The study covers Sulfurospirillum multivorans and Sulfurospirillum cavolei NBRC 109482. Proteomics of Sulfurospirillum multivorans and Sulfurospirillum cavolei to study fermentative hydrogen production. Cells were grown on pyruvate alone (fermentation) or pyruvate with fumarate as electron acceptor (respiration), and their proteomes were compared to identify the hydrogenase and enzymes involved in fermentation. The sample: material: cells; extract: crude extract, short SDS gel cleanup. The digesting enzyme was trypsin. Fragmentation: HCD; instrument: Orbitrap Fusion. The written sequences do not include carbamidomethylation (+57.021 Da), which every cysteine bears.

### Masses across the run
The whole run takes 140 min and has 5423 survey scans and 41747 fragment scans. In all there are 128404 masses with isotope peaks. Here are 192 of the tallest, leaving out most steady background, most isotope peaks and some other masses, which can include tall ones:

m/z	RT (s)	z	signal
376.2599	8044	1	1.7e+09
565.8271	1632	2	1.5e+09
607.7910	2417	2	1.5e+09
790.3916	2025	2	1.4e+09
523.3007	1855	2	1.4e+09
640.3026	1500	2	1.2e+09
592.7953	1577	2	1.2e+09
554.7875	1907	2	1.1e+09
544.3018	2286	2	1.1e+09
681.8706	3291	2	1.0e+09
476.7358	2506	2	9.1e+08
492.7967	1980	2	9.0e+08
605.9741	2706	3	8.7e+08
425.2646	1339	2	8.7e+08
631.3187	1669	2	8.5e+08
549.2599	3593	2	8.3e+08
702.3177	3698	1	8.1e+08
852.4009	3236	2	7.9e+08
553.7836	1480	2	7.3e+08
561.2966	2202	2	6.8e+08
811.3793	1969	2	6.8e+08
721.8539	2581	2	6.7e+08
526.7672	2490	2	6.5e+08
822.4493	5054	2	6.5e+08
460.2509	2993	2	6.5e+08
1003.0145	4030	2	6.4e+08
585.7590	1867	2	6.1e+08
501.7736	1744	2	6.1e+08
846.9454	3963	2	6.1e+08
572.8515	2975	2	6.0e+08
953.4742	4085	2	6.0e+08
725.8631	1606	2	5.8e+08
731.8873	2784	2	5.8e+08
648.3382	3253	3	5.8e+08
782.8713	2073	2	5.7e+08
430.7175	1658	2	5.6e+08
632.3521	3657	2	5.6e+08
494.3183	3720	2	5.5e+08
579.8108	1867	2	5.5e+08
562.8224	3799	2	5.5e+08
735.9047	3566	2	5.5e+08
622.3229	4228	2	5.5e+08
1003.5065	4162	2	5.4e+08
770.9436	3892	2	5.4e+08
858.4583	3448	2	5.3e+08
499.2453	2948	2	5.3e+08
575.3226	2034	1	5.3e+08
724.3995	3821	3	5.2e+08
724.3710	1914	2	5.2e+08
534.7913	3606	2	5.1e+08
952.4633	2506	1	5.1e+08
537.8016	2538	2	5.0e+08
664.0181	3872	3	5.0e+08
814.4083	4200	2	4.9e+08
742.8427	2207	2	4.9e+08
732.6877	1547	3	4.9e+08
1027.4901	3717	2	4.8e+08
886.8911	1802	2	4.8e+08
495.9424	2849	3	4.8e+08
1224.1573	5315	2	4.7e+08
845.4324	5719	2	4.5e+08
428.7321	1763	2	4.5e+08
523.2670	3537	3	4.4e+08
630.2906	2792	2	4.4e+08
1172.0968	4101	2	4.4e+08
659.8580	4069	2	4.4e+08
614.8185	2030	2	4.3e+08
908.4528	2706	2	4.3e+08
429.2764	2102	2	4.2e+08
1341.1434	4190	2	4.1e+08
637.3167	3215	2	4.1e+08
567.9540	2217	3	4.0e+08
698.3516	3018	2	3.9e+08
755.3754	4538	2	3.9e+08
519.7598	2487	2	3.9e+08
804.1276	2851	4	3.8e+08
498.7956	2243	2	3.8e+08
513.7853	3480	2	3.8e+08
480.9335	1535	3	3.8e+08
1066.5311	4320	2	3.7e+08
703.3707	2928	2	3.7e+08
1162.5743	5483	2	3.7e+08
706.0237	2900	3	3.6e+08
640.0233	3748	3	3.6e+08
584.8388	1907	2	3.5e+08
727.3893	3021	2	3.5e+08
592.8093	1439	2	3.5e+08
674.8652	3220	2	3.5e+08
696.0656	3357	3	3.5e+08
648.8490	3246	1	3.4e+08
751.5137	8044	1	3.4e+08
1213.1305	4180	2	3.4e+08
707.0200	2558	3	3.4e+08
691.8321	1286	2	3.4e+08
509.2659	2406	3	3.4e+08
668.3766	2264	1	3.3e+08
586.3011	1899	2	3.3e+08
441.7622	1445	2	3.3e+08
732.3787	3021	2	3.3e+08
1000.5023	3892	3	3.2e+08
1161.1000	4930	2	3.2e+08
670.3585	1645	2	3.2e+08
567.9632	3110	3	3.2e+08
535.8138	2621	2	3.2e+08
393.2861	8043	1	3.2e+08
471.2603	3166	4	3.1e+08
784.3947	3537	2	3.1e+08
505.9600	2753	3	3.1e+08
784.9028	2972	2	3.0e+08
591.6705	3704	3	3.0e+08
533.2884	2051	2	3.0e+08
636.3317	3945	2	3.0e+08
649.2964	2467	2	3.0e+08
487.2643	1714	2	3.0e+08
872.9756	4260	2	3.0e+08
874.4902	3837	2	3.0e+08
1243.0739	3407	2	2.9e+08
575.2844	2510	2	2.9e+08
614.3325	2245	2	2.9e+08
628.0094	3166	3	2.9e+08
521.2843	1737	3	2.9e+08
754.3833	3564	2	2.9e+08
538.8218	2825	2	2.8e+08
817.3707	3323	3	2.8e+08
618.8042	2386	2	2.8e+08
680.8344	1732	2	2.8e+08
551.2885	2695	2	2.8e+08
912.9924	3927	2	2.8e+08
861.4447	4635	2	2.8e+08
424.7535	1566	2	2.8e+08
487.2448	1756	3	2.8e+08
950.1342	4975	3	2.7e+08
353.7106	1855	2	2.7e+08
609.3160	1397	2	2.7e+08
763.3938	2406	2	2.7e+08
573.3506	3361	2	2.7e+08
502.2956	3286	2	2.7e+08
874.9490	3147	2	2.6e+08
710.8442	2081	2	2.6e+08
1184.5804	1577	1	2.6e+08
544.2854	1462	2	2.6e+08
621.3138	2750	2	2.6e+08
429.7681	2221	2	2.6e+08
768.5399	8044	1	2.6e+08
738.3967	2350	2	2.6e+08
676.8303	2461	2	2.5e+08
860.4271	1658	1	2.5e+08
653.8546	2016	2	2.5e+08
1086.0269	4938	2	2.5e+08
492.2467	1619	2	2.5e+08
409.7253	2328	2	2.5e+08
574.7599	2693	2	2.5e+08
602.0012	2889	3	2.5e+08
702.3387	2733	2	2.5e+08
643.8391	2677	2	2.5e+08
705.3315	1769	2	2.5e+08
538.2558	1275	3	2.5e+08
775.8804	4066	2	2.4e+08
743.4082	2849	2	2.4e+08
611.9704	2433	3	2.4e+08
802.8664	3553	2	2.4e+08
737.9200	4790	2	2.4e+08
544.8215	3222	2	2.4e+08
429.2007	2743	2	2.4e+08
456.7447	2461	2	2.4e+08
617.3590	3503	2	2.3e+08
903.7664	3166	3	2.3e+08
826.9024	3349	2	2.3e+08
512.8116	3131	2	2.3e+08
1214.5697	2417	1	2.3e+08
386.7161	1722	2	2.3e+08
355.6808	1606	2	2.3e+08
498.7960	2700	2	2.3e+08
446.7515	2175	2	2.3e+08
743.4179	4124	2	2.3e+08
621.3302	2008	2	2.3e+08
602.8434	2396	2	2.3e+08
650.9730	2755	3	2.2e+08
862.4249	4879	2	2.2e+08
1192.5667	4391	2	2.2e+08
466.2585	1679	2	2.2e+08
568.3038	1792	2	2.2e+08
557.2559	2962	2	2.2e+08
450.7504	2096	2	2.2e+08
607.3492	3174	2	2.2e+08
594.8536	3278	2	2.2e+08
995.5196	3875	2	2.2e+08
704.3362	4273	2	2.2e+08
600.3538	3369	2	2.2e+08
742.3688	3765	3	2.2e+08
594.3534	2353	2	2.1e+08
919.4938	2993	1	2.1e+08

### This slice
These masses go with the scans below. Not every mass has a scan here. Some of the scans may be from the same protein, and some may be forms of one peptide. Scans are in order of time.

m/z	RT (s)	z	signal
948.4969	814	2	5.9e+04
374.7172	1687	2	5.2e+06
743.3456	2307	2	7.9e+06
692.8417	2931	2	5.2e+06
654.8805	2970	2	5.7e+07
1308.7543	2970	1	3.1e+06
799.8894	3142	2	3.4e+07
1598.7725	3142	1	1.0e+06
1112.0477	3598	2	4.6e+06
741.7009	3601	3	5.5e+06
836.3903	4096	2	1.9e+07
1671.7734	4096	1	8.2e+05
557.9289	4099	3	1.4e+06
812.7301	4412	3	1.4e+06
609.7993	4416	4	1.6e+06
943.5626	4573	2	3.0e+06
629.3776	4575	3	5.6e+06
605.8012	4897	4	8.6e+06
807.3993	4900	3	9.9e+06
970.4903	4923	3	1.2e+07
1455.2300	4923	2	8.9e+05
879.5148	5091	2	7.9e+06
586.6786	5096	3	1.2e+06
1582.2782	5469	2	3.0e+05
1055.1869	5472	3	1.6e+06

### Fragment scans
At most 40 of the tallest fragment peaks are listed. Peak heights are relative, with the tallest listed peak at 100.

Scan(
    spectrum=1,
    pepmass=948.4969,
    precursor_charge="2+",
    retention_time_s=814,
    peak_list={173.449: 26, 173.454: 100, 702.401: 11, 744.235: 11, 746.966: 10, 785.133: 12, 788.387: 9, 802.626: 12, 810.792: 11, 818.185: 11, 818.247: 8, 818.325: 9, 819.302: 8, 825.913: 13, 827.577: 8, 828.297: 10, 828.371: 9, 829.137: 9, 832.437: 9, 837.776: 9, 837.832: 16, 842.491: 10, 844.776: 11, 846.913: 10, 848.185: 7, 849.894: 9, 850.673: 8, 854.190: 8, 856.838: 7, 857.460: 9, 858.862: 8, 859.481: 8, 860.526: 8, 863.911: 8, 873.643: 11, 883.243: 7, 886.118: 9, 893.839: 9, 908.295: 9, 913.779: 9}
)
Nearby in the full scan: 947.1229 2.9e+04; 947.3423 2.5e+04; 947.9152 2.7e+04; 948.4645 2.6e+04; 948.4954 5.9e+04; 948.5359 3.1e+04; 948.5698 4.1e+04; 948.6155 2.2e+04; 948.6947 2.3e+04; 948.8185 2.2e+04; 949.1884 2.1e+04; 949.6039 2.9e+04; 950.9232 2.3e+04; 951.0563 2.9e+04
Fragment annotation: -
Sequence: no reliable match

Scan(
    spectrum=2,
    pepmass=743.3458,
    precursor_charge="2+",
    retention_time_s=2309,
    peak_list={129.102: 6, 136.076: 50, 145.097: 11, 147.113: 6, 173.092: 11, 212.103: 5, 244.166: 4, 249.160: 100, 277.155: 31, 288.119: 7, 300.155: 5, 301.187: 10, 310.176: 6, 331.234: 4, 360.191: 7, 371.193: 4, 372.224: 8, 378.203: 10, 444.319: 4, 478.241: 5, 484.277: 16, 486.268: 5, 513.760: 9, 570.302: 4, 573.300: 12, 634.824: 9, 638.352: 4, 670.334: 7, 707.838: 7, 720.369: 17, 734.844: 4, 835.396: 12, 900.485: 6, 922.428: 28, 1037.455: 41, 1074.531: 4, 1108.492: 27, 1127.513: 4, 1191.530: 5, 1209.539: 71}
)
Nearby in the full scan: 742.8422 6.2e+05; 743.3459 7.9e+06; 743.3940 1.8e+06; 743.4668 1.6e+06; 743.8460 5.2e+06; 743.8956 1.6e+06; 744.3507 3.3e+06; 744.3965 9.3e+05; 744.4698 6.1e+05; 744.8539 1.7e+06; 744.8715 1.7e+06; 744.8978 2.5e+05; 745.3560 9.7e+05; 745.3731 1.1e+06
Fragment annotation: y1-H2O 129.10, Imm-Y 136.08, internal TA-CO 145.10, y1 147.11, internal TA 173.09, y2 244.17, a2 249.16, b2 277.16, internal TAD 288.12, y3 301.19, b3-H2O 360.19, y4 372.22, b3 378.20, y5 486.27, y6 573.30, y7 720.37, y8 835.40, y9 922.43, y10 1037.46, y11 1108.49, y12-H2O 1191.53, y12 1209.54
Sequence: YITADSDFSNAGPK [0.99]
From: Phosphoenolpyruvate carboxykinase (ATP) (pckA, A0AA86AKD5)

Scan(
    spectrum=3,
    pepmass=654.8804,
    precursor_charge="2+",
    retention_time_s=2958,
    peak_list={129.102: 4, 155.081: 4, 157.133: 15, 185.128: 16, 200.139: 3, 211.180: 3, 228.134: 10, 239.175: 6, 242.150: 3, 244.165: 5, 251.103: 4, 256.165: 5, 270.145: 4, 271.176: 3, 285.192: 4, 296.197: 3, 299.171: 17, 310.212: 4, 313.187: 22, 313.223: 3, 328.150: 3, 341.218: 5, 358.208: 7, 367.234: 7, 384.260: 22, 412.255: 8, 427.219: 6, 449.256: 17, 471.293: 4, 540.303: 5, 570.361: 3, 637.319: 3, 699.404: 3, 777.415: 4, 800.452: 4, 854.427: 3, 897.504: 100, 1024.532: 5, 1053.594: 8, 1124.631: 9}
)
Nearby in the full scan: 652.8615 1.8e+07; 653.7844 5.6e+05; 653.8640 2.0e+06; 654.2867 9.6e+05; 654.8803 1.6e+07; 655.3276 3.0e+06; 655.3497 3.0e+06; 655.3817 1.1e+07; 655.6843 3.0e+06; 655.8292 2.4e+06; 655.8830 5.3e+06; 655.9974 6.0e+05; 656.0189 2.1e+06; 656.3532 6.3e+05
Fragment annotation: y1-H2O 129.10, a2 157.13, b2 185.13, internal LN-CO 200.14, internal LN 228.13, internal LAG 242.15, y2 244.17, b3 256.17, a4 285.19, b4 313.19, internal PTE 328.15, internal LAGV 341.22, y3 358.21, a5 384.26, b5 412.26, internal VPTE 427.22, y8(2+) 449.26, y4 471.29, internal PTEVL 540.30, y5 570.36, y6 699.40, y7 800.45, y8 897.50, y10 1053.59, y11 1124.63
Sequence: ALAGVPTEVLNPK [0.99]
From: Phosphoenolpyruvate carboxykinase (ATP) (pckA, A0AA86AKD5)

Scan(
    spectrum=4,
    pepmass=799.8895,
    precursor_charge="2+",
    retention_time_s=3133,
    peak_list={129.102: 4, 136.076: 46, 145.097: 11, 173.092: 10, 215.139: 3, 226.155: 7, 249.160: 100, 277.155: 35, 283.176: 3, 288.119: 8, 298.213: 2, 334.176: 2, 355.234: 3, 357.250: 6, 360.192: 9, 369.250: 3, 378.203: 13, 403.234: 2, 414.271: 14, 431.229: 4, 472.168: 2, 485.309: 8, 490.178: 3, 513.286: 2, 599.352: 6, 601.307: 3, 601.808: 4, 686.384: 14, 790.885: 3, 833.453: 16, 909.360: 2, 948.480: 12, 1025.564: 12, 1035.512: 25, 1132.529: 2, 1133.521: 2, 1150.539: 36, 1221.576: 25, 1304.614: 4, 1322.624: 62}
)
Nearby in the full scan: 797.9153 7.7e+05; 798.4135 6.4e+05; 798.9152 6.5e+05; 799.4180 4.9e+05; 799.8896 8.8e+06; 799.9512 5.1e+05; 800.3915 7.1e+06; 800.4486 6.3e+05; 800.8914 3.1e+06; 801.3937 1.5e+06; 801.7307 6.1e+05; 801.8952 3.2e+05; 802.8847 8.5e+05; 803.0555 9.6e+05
Relative to scan 2, this peptide measures about 113.09 Da heavier. Shared peaks include scan 2's b2 and b3. Shifted by that mass: scan 2's y2 to 357.25 (y3 here), y3 to 414.27 (y4 here), y4 to 485.31 (y5 here), y5 to 599.35 (y6 here), y6 to 686.38 (y7 here).
Fragment annotation: Imm-Y 136.08, internal TA-CO 145.10, internal TA 173.09, internal IT 215.14, internal PK 226.16, a2 249.16, b2 277.16, internal GPK 283.18, internal TAD 288.12, y3 357.25, b3-H2O 360.19, b3 378.20, y4 414.27, b4-H2O 431.23, y5 485.31, y6 599.35, y7 686.38, p-H2O(2+) 790.89, y8 833.45, y9 948.48, y10 1035.51, y11-H2O 1132.53, y11-NH3 1133.52, y11 1150.54, y12 1221.58, y13-H2O 1304.61, y13 1322.62
Sequence: YITADSDFSNAGPKL [0.99]
From: Phosphoenolpyruvate carboxykinase (ATP) (pckA, A0AA86AKD5)

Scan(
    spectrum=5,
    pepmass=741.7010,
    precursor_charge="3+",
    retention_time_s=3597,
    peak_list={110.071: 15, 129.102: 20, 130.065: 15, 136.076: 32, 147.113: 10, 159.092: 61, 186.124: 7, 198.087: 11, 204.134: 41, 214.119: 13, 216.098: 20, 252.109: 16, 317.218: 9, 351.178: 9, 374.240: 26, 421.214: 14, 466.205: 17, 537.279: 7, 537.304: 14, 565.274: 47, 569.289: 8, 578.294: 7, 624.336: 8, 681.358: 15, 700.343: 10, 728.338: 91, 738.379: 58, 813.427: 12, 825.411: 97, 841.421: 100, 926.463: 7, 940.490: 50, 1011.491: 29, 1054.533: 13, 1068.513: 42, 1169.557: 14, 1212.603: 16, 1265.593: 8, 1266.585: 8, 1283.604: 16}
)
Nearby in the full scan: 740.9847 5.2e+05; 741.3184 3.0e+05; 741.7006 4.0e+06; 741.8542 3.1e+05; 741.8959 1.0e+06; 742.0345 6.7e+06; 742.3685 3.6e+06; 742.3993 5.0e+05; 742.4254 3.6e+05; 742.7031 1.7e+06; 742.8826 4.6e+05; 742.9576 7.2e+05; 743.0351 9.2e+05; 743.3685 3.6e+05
Fragment annotation: Imm-H 110.07, y1-H2O 129.10, Imm-Y 136.08, y1 147.11, Imm-W 159.09, y2-H2O 186.12, internal NT-H2O 198.09, y2 204.13, internal NV 214.12, internal NT 216.10, b2 252.11, y3 317.22, b3 351.18, y4 374.24, b7(2+) 421.21, b4 466.21, a5 537.28, y5 537.30, b5 565.27, b10-H2O(2+) 569.29, b10(2+) 578.29, y6 624.34, y7 681.36, a6 700.34, b6 728.34, y8 738.38, a7 813.43, y9 825.41, b7 841.42, b8 940.49, y10 1011.49, b9 1054.53, y11 1068.51, y12 1169.56, b11 1212.60, y13-H2O 1265.59, y13-NH3 1266.59, y13 1283.60
Sequence: HNVDVYLVNTGWSGGSYGIGK [0.99]
From: Phosphoenolpyruvate carboxykinase (ATP) (pckA, A0AA86AKD5)

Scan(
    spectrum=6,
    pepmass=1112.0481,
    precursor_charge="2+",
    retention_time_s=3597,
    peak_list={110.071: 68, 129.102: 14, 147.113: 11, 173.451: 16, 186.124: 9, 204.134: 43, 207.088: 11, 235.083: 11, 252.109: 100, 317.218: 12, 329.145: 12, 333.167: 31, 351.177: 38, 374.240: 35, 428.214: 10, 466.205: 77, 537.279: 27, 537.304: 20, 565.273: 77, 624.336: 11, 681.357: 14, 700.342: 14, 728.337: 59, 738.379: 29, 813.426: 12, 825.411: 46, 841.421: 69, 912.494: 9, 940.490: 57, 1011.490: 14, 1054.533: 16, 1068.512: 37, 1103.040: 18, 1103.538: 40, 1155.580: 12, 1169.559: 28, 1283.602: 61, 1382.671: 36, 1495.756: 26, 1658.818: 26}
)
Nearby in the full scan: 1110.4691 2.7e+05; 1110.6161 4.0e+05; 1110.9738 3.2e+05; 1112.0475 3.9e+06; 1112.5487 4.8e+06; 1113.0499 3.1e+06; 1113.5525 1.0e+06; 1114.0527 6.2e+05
Same neutral mass as scan 5, at another charge and at about the same time. Shared peaks include scan 5's y6, y7, y8, y9, y10, y11, y12 and y13.
Fragment annotation: Imm-H 110.07, y1-H2O 129.10, y1 147.11, y2-H2O 186.12, y2 204.13, b2-NH3 235.08, b2 252.11, y3 317.22, internal NVD 329.15, b3-H2O 333.17, b3 351.18, y4 374.24, internal NVDV 428.21, b4 466.21, a5 537.28, y5 537.30, b5 565.27, y6 624.34, y7 681.36, a6 700.34, b6 728.34, y8 738.38, a7 813.43, y9 825.41, b7 841.42, a8 912.49, b8 940.49, y10 1011.49, b9 1054.53, y11 1068.51, p-H2O(2+) 1103.04, p-NH3(2+) 1103.54, b10 1155.58, y12 1169.56, y13 1283.60, y14 1382.67, y15 1495.76, y16 1658.82
Sequence: HNVDVYLVNTGWSGGSYGIGK [0.99]
From: Phosphoenolpyruvate carboxykinase (ATP) (pckA, A0AA86AKD5)

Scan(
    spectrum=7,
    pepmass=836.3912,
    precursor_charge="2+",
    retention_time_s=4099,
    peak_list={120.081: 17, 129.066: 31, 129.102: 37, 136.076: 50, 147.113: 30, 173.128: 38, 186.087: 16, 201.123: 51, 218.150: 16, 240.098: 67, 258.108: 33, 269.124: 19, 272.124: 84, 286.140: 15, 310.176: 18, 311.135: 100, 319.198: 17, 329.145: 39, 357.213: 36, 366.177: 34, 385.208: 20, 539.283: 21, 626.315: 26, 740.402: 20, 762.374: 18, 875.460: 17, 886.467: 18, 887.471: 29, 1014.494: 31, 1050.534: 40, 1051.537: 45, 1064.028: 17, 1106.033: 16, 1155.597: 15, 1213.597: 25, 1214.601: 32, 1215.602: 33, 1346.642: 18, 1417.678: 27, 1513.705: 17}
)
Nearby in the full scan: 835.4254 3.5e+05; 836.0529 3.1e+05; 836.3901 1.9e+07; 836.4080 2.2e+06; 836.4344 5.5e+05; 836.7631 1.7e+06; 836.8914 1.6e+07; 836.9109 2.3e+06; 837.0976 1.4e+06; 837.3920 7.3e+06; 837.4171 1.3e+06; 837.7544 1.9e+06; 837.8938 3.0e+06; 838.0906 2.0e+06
Fragment annotation: Imm-F 120.08, y1-H2O 129.10, Imm-Y 136.08, y1 147.11, y2-NH3 201.12, y2 218.15, b2-H2O 240.10, b2 258.11, b3-H2O 311.14, y3 319.20, b3 329.15, y5 539.28, y6 626.32, y8 886.47
Sequence: EQAMYYFLSGYTAK [0.99]
From: Phosphoenolpyruvate carboxykinase (ATP) (pckA, A0AA86AKD5)

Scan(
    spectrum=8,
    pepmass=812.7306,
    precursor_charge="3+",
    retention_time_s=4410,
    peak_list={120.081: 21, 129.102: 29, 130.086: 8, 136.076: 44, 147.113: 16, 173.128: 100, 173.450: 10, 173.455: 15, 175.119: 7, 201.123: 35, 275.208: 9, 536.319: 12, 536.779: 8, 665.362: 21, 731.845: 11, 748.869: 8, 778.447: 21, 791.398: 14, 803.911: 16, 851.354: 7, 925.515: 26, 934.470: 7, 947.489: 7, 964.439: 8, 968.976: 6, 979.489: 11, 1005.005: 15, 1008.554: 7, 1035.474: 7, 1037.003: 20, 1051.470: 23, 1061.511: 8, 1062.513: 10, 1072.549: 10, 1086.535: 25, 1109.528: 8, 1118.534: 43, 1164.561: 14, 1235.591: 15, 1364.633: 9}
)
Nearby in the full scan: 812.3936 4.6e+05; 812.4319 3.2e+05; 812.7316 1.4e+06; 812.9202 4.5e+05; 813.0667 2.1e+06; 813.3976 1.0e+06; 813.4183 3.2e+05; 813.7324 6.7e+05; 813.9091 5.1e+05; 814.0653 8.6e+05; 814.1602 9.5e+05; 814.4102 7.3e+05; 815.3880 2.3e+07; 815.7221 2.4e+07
Fragment annotation: Imm-F 120.08, y1-H2O 129.10, y1-NH3 130.09, Imm-Y 136.08, y1 147.11, a2 173.13, b2 201.12, y2 275.21, y4 536.32, y8(2+) 536.78, y5 665.36, y6 778.45, p-CH4SO(3+) 791.40, y7 925.52, y16-CH4SO(2+) 947.49, y16(2+) 979.49, y17-CH4SO(2+) 1005.01, y8-CH4SO 1008.55, y17(2+) 1037.00, b9 1051.47, y8 1072.55, y18-CH4SO(2+) 1086.54, y18-H2O(2+) 1109.53, y18(2+) 1118.53, b10 1164.56, b11 1235.59, b12 1364.63
Sequence: SLYDATRDELAEM(ox)FIENFKK [0.99]
From: Phosphoenolpyruvate carboxykinase (ATP) (pckA, A0AA86AKD5)

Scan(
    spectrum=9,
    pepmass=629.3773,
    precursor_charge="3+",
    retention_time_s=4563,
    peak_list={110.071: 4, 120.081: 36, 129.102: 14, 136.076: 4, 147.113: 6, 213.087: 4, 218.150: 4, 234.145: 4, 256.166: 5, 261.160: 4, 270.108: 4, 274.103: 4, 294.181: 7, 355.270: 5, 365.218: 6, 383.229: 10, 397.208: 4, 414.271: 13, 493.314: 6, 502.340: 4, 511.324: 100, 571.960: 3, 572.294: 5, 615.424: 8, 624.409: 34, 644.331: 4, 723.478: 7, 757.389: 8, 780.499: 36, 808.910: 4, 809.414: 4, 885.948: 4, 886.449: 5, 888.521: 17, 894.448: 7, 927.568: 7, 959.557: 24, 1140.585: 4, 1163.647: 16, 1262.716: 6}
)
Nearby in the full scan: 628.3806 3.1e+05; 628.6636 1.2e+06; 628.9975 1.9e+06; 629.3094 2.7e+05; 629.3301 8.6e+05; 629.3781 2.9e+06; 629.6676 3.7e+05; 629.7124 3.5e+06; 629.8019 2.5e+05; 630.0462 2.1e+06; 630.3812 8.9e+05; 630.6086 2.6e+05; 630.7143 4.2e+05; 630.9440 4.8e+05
Fragment annotation: Imm-F 120.08, y1-H2O 129.10, y1 147.11, y2 218.15, y5(2+) 256.17, internal IF 261.16, internal SAD 274.10, internal PPV 294.18, b3 355.27, internal PPVA 365.22, y4 414.27, b4 502.34, y5 511.32, b5 615.42, y6 624.41, y7 723.48, y8 780.50, b8 888.52, y9 927.57, b9 959.56, b11 1163.65, b12 1262.72
Sequence: KIIFLSADAFGVLPPVAK [0.99]
From: Phosphoenolpyruvate carboxykinase (ATP) (pckA, A0AA86AKD5)

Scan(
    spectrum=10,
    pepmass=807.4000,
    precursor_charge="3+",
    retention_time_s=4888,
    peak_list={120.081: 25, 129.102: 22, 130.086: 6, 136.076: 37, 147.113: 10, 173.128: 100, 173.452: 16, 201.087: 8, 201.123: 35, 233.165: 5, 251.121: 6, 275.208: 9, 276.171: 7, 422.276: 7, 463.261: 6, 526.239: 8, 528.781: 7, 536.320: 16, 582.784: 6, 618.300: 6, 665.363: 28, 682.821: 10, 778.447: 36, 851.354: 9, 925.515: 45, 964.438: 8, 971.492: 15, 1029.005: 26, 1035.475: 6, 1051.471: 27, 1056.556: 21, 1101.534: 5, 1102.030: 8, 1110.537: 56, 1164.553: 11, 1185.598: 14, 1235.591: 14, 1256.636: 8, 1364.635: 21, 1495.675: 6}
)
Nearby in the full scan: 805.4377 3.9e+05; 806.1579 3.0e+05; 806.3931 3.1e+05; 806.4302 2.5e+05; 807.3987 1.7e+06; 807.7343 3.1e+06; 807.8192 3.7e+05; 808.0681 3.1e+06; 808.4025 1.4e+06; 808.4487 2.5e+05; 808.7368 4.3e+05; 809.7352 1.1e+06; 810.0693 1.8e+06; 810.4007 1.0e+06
Compared with scan 8, the neutral mass is about 15.99 Da lighter. Recurring here: that scan's b11, b12, y1, y2, y4, y5, y6 and y7. Shifted by that mass, divided by the ion's charge: that scan's y8 to 1056.56, y8(2+) to 528.78, y16(2+) to 971.49, y17(2+) to 1029.01, y18(2+) to 1110.54.
Fragment annotation: Imm-F 120.08, y1-H2O 129.10, y1-NH3 130.09, Imm-Y 136.08, y1 147.11, a2 173.13, internal AE 201.09, b2 201.12, y2 275.21, internal FK 276.17, y3 422.28, y7(2+) 463.26, b9(2+) 526.24, y8(2+) 528.78, y4 536.32, b10(2+) 582.78, b11(2+) 618.30, y5 665.36, b12(2+) 682.82, y6 778.45, y7 925.52, y16(2+) 971.49, y17(2+) 1029.01, b9 1051.47, y8 1056.56, y18-H2O(2+) 1101.53, y18-NH3(2+) 1102.03, y18(2+) 1110.54, b10 1164.55, y9 1185.60, b11 1235.59, y10 1256.64, b12 1364.64, b13 1495.68
Sequence: SLYDATRDELAEMFIENFKK [0.99]
From: Phosphoenolpyruvate carboxykinase (ATP) (pckA, A0AA86AKD5)

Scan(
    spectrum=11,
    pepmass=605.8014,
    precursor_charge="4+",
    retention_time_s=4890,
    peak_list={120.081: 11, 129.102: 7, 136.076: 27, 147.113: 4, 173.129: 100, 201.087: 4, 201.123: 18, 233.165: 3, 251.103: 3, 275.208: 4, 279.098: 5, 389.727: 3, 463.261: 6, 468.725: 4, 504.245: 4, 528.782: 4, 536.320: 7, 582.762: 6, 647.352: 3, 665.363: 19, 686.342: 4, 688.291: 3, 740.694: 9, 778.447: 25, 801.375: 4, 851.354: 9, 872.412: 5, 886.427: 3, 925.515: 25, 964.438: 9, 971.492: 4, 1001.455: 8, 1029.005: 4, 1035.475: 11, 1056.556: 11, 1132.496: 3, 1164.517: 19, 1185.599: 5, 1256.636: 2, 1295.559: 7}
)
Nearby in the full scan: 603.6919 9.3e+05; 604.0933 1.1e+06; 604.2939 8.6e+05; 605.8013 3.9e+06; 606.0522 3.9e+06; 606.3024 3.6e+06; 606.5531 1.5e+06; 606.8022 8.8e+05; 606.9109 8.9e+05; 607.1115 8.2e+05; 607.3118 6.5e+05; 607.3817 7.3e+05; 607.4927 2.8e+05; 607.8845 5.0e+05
The same neutral mass as scan 10, at another charge and at about the same time. Recurring here: scan 10's y7, y7(2+), y8, y8(2+), y9, y10, y16(2+) and y17(2+).
Fragment annotation: Imm-F 120.08, y1-H2O 129.10, Imm-Y 136.08, y1 147.11, a2 173.13, internal AE 201.09, b2 201.12, internal YD-CO 251.10, y2 275.21, internal YD 279.10, y6(2+) 389.73, y7(2+) 463.26, internal FIEN 504.25, y8(2+) 528.78, y4 536.32, y5-H2O 647.35, y5 665.36, y17(3+) 686.34, y18(3+) 740.69, y6 778.45, y7 925.52, y16(2+) 971.49, y17(2+) 1029.01, y8 1056.56, y9 1185.60, y10 1256.64
Sequence: SLYDATRDELAEMFIENFKK [0.99]
From: Phosphoenolpyruvate carboxykinase (ATP) (pckA, A0AA86AKD5)

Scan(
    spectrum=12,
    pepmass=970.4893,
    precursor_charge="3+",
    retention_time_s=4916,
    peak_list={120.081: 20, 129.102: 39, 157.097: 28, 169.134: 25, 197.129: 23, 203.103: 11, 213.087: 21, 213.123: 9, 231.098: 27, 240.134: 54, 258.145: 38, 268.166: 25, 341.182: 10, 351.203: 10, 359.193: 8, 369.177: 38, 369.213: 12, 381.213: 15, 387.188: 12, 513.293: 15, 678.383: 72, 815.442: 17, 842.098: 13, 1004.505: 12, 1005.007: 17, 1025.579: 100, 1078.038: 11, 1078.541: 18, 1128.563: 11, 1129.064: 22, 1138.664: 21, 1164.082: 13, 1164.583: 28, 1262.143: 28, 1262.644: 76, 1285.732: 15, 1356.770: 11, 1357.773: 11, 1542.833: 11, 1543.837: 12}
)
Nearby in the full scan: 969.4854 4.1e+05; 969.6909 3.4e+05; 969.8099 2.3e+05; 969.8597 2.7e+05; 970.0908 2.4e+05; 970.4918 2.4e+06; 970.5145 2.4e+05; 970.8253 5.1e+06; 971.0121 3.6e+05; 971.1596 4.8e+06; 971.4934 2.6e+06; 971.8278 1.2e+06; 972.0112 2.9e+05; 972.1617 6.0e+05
Fragment annotation: Imm-F 120.08, a2 129.10, b2 157.10, internal PV-CO 169.13, internal PV 197.13, internal TE-CO 203.10, internal TE-H2O 213.09, internal TE 231.10, b3-H2O 240.13, b3 258.15, internal PVA 268.17, a4 359.19, b4-H2O 369.18, internal PVAT 369.21, y3 381.21, b4 387.19, y9(2+) 513.29, y6 678.38, y7 815.44, y18(2+) 1004.51, y18(2+) 13C 1005.01, y9 1025.58, y19(2+) 1078.04, y19(2+) 13C 1078.54, y20(2+) 1128.56, y20(2+) 13C 1129.06, y10 1138.66, y21(2+) 1164.08, y21(2+) 13C 1164.58, y23(2+) 1262.14, y23(2+) 13C 1262.64, y11 1285.73, y12 1356.77, y12 13C 1357.77, y14 1542.83, y14 13C 1543.84
Sequence: GVTEPVATFSACFGEAFLPLHPTVYAK [0.99]
From: Phosphoenolpyruvate carboxykinase (ATP) (pckA, A0AA86AKD5)

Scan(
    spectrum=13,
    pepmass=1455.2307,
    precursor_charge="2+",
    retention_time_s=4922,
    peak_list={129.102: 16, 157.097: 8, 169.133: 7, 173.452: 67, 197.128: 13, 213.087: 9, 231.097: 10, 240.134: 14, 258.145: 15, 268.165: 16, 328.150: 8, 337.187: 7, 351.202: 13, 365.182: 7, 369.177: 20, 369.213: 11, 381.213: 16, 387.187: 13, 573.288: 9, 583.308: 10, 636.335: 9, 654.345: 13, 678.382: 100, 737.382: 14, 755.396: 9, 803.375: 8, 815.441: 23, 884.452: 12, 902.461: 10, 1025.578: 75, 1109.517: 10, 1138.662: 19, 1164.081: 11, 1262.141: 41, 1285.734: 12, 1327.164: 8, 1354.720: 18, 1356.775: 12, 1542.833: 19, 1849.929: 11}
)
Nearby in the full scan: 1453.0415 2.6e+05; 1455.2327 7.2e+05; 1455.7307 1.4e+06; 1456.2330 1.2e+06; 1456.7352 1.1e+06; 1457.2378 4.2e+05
The same neutral mass as scan 12, in a different charge state and at about the same time. Recurring here: that scan's y7, y9, y10, y11, y12, y14, y21(2+) and y23(2+).
Fragment annotation: a2 129.10, b2 157.10, internal PV-CO 169.13, internal PV 197.13, internal TE-H2O 213.09, internal TE 231.10, b3-H2O 240.13, b3 258.15, internal PVA 268.17, internal TEP 328.15, b4-H2O 369.18, internal PVAT 369.21, y3 381.21, b4 387.19, b6 583.31, b7-H2O 636.34, b7 654.35, y6 678.38, b8-H2O 737.38, b8 755.40, y7 815.44, b9-H2O 884.45, b9 902.46, y9 1025.58, y10 1138.66, y21(2+) 1164.08, y23(2+) 1262.14, y11 1285.73, y12 1356.78, y14 1542.83, y16 1849.93
Sequence: GVTEPVATFSACFGEAFLPLHPTVYAK [0.99]
From: Phosphoenolpyruvate carboxykinase (ATP) (pckA, A0AA86AKD5)

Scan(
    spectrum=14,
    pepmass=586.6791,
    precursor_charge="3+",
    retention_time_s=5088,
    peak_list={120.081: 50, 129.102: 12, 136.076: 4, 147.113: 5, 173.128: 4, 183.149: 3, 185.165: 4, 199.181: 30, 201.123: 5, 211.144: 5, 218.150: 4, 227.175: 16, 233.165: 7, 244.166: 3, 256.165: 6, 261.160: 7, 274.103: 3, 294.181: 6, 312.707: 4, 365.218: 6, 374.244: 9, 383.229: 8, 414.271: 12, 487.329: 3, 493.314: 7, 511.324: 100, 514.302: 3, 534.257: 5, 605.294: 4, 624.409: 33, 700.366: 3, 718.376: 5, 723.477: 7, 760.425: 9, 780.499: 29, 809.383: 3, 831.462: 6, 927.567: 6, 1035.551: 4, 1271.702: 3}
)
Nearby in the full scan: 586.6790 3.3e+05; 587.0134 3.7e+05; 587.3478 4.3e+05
Against scan 9, the neutral mass is about 128.09 Da lighter. Recurring here: that scan's y2, y4, y5, y5(2+), y6, y7, y8 and y9. Moved by the same mass: that scan's b3 to 227.18 (b2 here), b4 to 374.24 (b3 here), b5 to 487.33 (b4 here), b8 to 760.43 (b7 here), b9 to 831.46 (b8 here).
Fragment annotation: Imm-F 120.08, y1-H2O 129.10, y1 147.11, internal LP-CO 183.15, a2 199.18, y2-NH3 201.12, internal LP 211.14, y2 218.15, b2 227.18, internal IF-CO 233.17, y5(2+) 256.17, internal IF 261.16, internal SAD 274.10, internal PPV 294.18, y6(2+) 312.71, internal PPVA 365.22, b3 374.24, y4 414.27, b4 487.33, y5 511.32, y6 624.41, y7 723.48, b7 760.43, y8 780.50, b8 831.46, y9 927.57, b10 1035.55, y13 1271.70
Sequence: IIFLSADAFGVLPPVAK [0.99]
From: Phosphoenolpyruvate carboxykinase (ATP) (pckA, A0AA86AKD5)

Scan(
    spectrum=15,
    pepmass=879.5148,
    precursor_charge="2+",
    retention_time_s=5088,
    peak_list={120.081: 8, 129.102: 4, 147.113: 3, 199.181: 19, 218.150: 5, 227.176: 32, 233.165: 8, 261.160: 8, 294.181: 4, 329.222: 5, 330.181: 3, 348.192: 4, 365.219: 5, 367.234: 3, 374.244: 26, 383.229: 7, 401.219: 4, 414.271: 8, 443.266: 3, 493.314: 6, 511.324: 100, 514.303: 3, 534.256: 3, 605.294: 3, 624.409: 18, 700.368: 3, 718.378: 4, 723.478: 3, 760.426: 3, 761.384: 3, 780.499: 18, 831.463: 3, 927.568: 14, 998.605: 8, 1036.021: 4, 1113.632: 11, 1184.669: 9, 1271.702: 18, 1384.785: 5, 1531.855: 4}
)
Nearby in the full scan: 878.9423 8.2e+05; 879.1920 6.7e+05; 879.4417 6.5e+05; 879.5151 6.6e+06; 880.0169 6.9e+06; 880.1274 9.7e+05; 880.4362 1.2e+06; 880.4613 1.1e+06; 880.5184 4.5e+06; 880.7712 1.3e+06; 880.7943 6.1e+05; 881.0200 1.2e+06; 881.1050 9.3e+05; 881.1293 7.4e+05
The same neutral mass as scan 14, in a different charge state and at about the same time. The peaks in common include that scan's y2, y4, y5, y6, y7, y8, y9 and y13.
Fragment annotation: Imm-F 120.08, y1-H2O 129.10, y1 147.11, a2 199.18, y2 218.15, b2 227.18, internal IF-CO 233.17, internal IF 261.16, internal PPV 294.18, internal FLS-H2O 330.18, internal FLS 348.19, internal PPVA 365.22, internal GVLP 367.23, b3 374.24, y4 414.27, y5 511.32, y6 624.41, y7 723.48, b7 760.43, y8 780.50, b8 831.46, y9 927.57, y10 998.61, y11 1113.63, y12 1184.67, y13 1271.70, y14 1384.79, y15 1531.86
Sequence: IIFLSADAFGVLPPVAK [0.99]
From: Phosphoenolpyruvate carboxykinase (ATP) (pckA, A0AA86AKD5)

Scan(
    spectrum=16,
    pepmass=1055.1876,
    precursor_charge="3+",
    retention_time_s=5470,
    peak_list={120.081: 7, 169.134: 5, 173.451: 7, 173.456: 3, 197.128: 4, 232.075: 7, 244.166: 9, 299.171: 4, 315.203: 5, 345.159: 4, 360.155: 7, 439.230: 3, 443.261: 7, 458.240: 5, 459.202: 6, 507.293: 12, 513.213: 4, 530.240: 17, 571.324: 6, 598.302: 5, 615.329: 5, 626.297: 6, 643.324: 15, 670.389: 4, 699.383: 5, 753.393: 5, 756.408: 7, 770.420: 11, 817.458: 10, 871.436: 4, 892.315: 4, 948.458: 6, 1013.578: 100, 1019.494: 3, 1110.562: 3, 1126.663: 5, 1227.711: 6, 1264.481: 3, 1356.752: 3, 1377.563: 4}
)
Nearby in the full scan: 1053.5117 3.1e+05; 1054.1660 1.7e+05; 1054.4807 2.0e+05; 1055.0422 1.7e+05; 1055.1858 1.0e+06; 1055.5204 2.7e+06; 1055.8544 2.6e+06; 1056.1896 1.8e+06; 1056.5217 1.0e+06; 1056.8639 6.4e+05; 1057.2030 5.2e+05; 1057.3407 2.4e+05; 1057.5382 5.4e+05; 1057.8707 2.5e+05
Fragment annotation: Imm-F 120.08, internal PV-CO 169.13, internal PV 197.13, b2 232.08, y2 244.17, internal INA 299.17, y3 315.20, b3 345.16, y4 443.26, internal PVFN 458.24, b4 459.20, y9(2+) 507.29, b5-NH3 513.21, b5 530.24, internal PVFNI 571.32, a6 615.33, b6-NH3 626.30, b6 643.32, y6 670.39, internal PVFNIQ 699.38, b7 756.41, y7 817.46, b8 871.44, y9 1013.58, b11-H2O 1110.56, y10 1126.66, y11 1227.71, y12 1356.75
Sequence: ACINAILDGSINECEFETIPVFNIQAPK [0.99]
From: Phosphoenolpyruvate carboxykinase (ATP) (pckA, A0AA86AKD5)

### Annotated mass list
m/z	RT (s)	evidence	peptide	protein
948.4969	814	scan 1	unknown	-
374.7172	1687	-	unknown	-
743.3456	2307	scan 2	YITADSDFSNAGPK	pckA
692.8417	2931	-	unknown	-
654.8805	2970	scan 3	ALAGVPTEVLNPK	pckA
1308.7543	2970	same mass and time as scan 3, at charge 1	ALAGVPTEVLNPK	pckA
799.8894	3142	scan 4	YITADSDFSNAGPKL	pckA
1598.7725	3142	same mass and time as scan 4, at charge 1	YITADSDFSNAGPKL	pckA
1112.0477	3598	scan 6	HNVDVYLVNTGWSGGSYGIGK	pckA
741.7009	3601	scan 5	HNVDVYLVNTGWSGGSYGIGK	pckA
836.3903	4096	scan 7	EQAMYYFLSGYTAK	pckA
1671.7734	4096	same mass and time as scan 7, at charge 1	EQAMYYFLSGYTAK	pckA
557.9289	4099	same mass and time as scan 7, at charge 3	EQAMYYFLSGYTAK	pckA
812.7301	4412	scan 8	SLYDATRDELAEM(ox)FIENFKK	pckA
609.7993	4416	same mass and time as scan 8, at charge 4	SLYDATRDELAEM(ox)FIENFKK	pckA
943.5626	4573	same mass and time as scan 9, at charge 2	KIIFLSADAFGVLPPVAK	pckA
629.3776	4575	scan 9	KIIFLSADAFGVLPPVAK	pckA
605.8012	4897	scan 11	SLYDATRDELAEMFIENFKK	pckA
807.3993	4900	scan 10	SLYDATRDELAEMFIENFKK	pckA
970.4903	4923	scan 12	GVTEPVATFSACFGEAFLPLHPTVYAK	pckA
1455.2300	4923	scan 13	GVTEPVATFSACFGEAFLPLHPTVYAK	pckA
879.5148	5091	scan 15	IIFLSADAFGVLPPVAK	pckA
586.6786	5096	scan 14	IIFLSADAFGVLPPVAK	pckA
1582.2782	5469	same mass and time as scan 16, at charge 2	ACINAILDGSINECEFETIPVFNIQAPK	pckA
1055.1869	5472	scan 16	ACINAILDGSINECEFETIPVFNIQAPK	pckA

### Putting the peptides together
- Scans 2, 3, 4, 5, 6, 7, 8, 9, 10, 11, 12, 13, 14, 15 and 16: 10 peptides of Phosphoenolpyruvate carboxykinase (ATP) (pckA, A0AA86AKD5). These scans cover residues 339-356, 360-373, 380-406, 415-435, 444-484 and 491-525 of its 525 residues.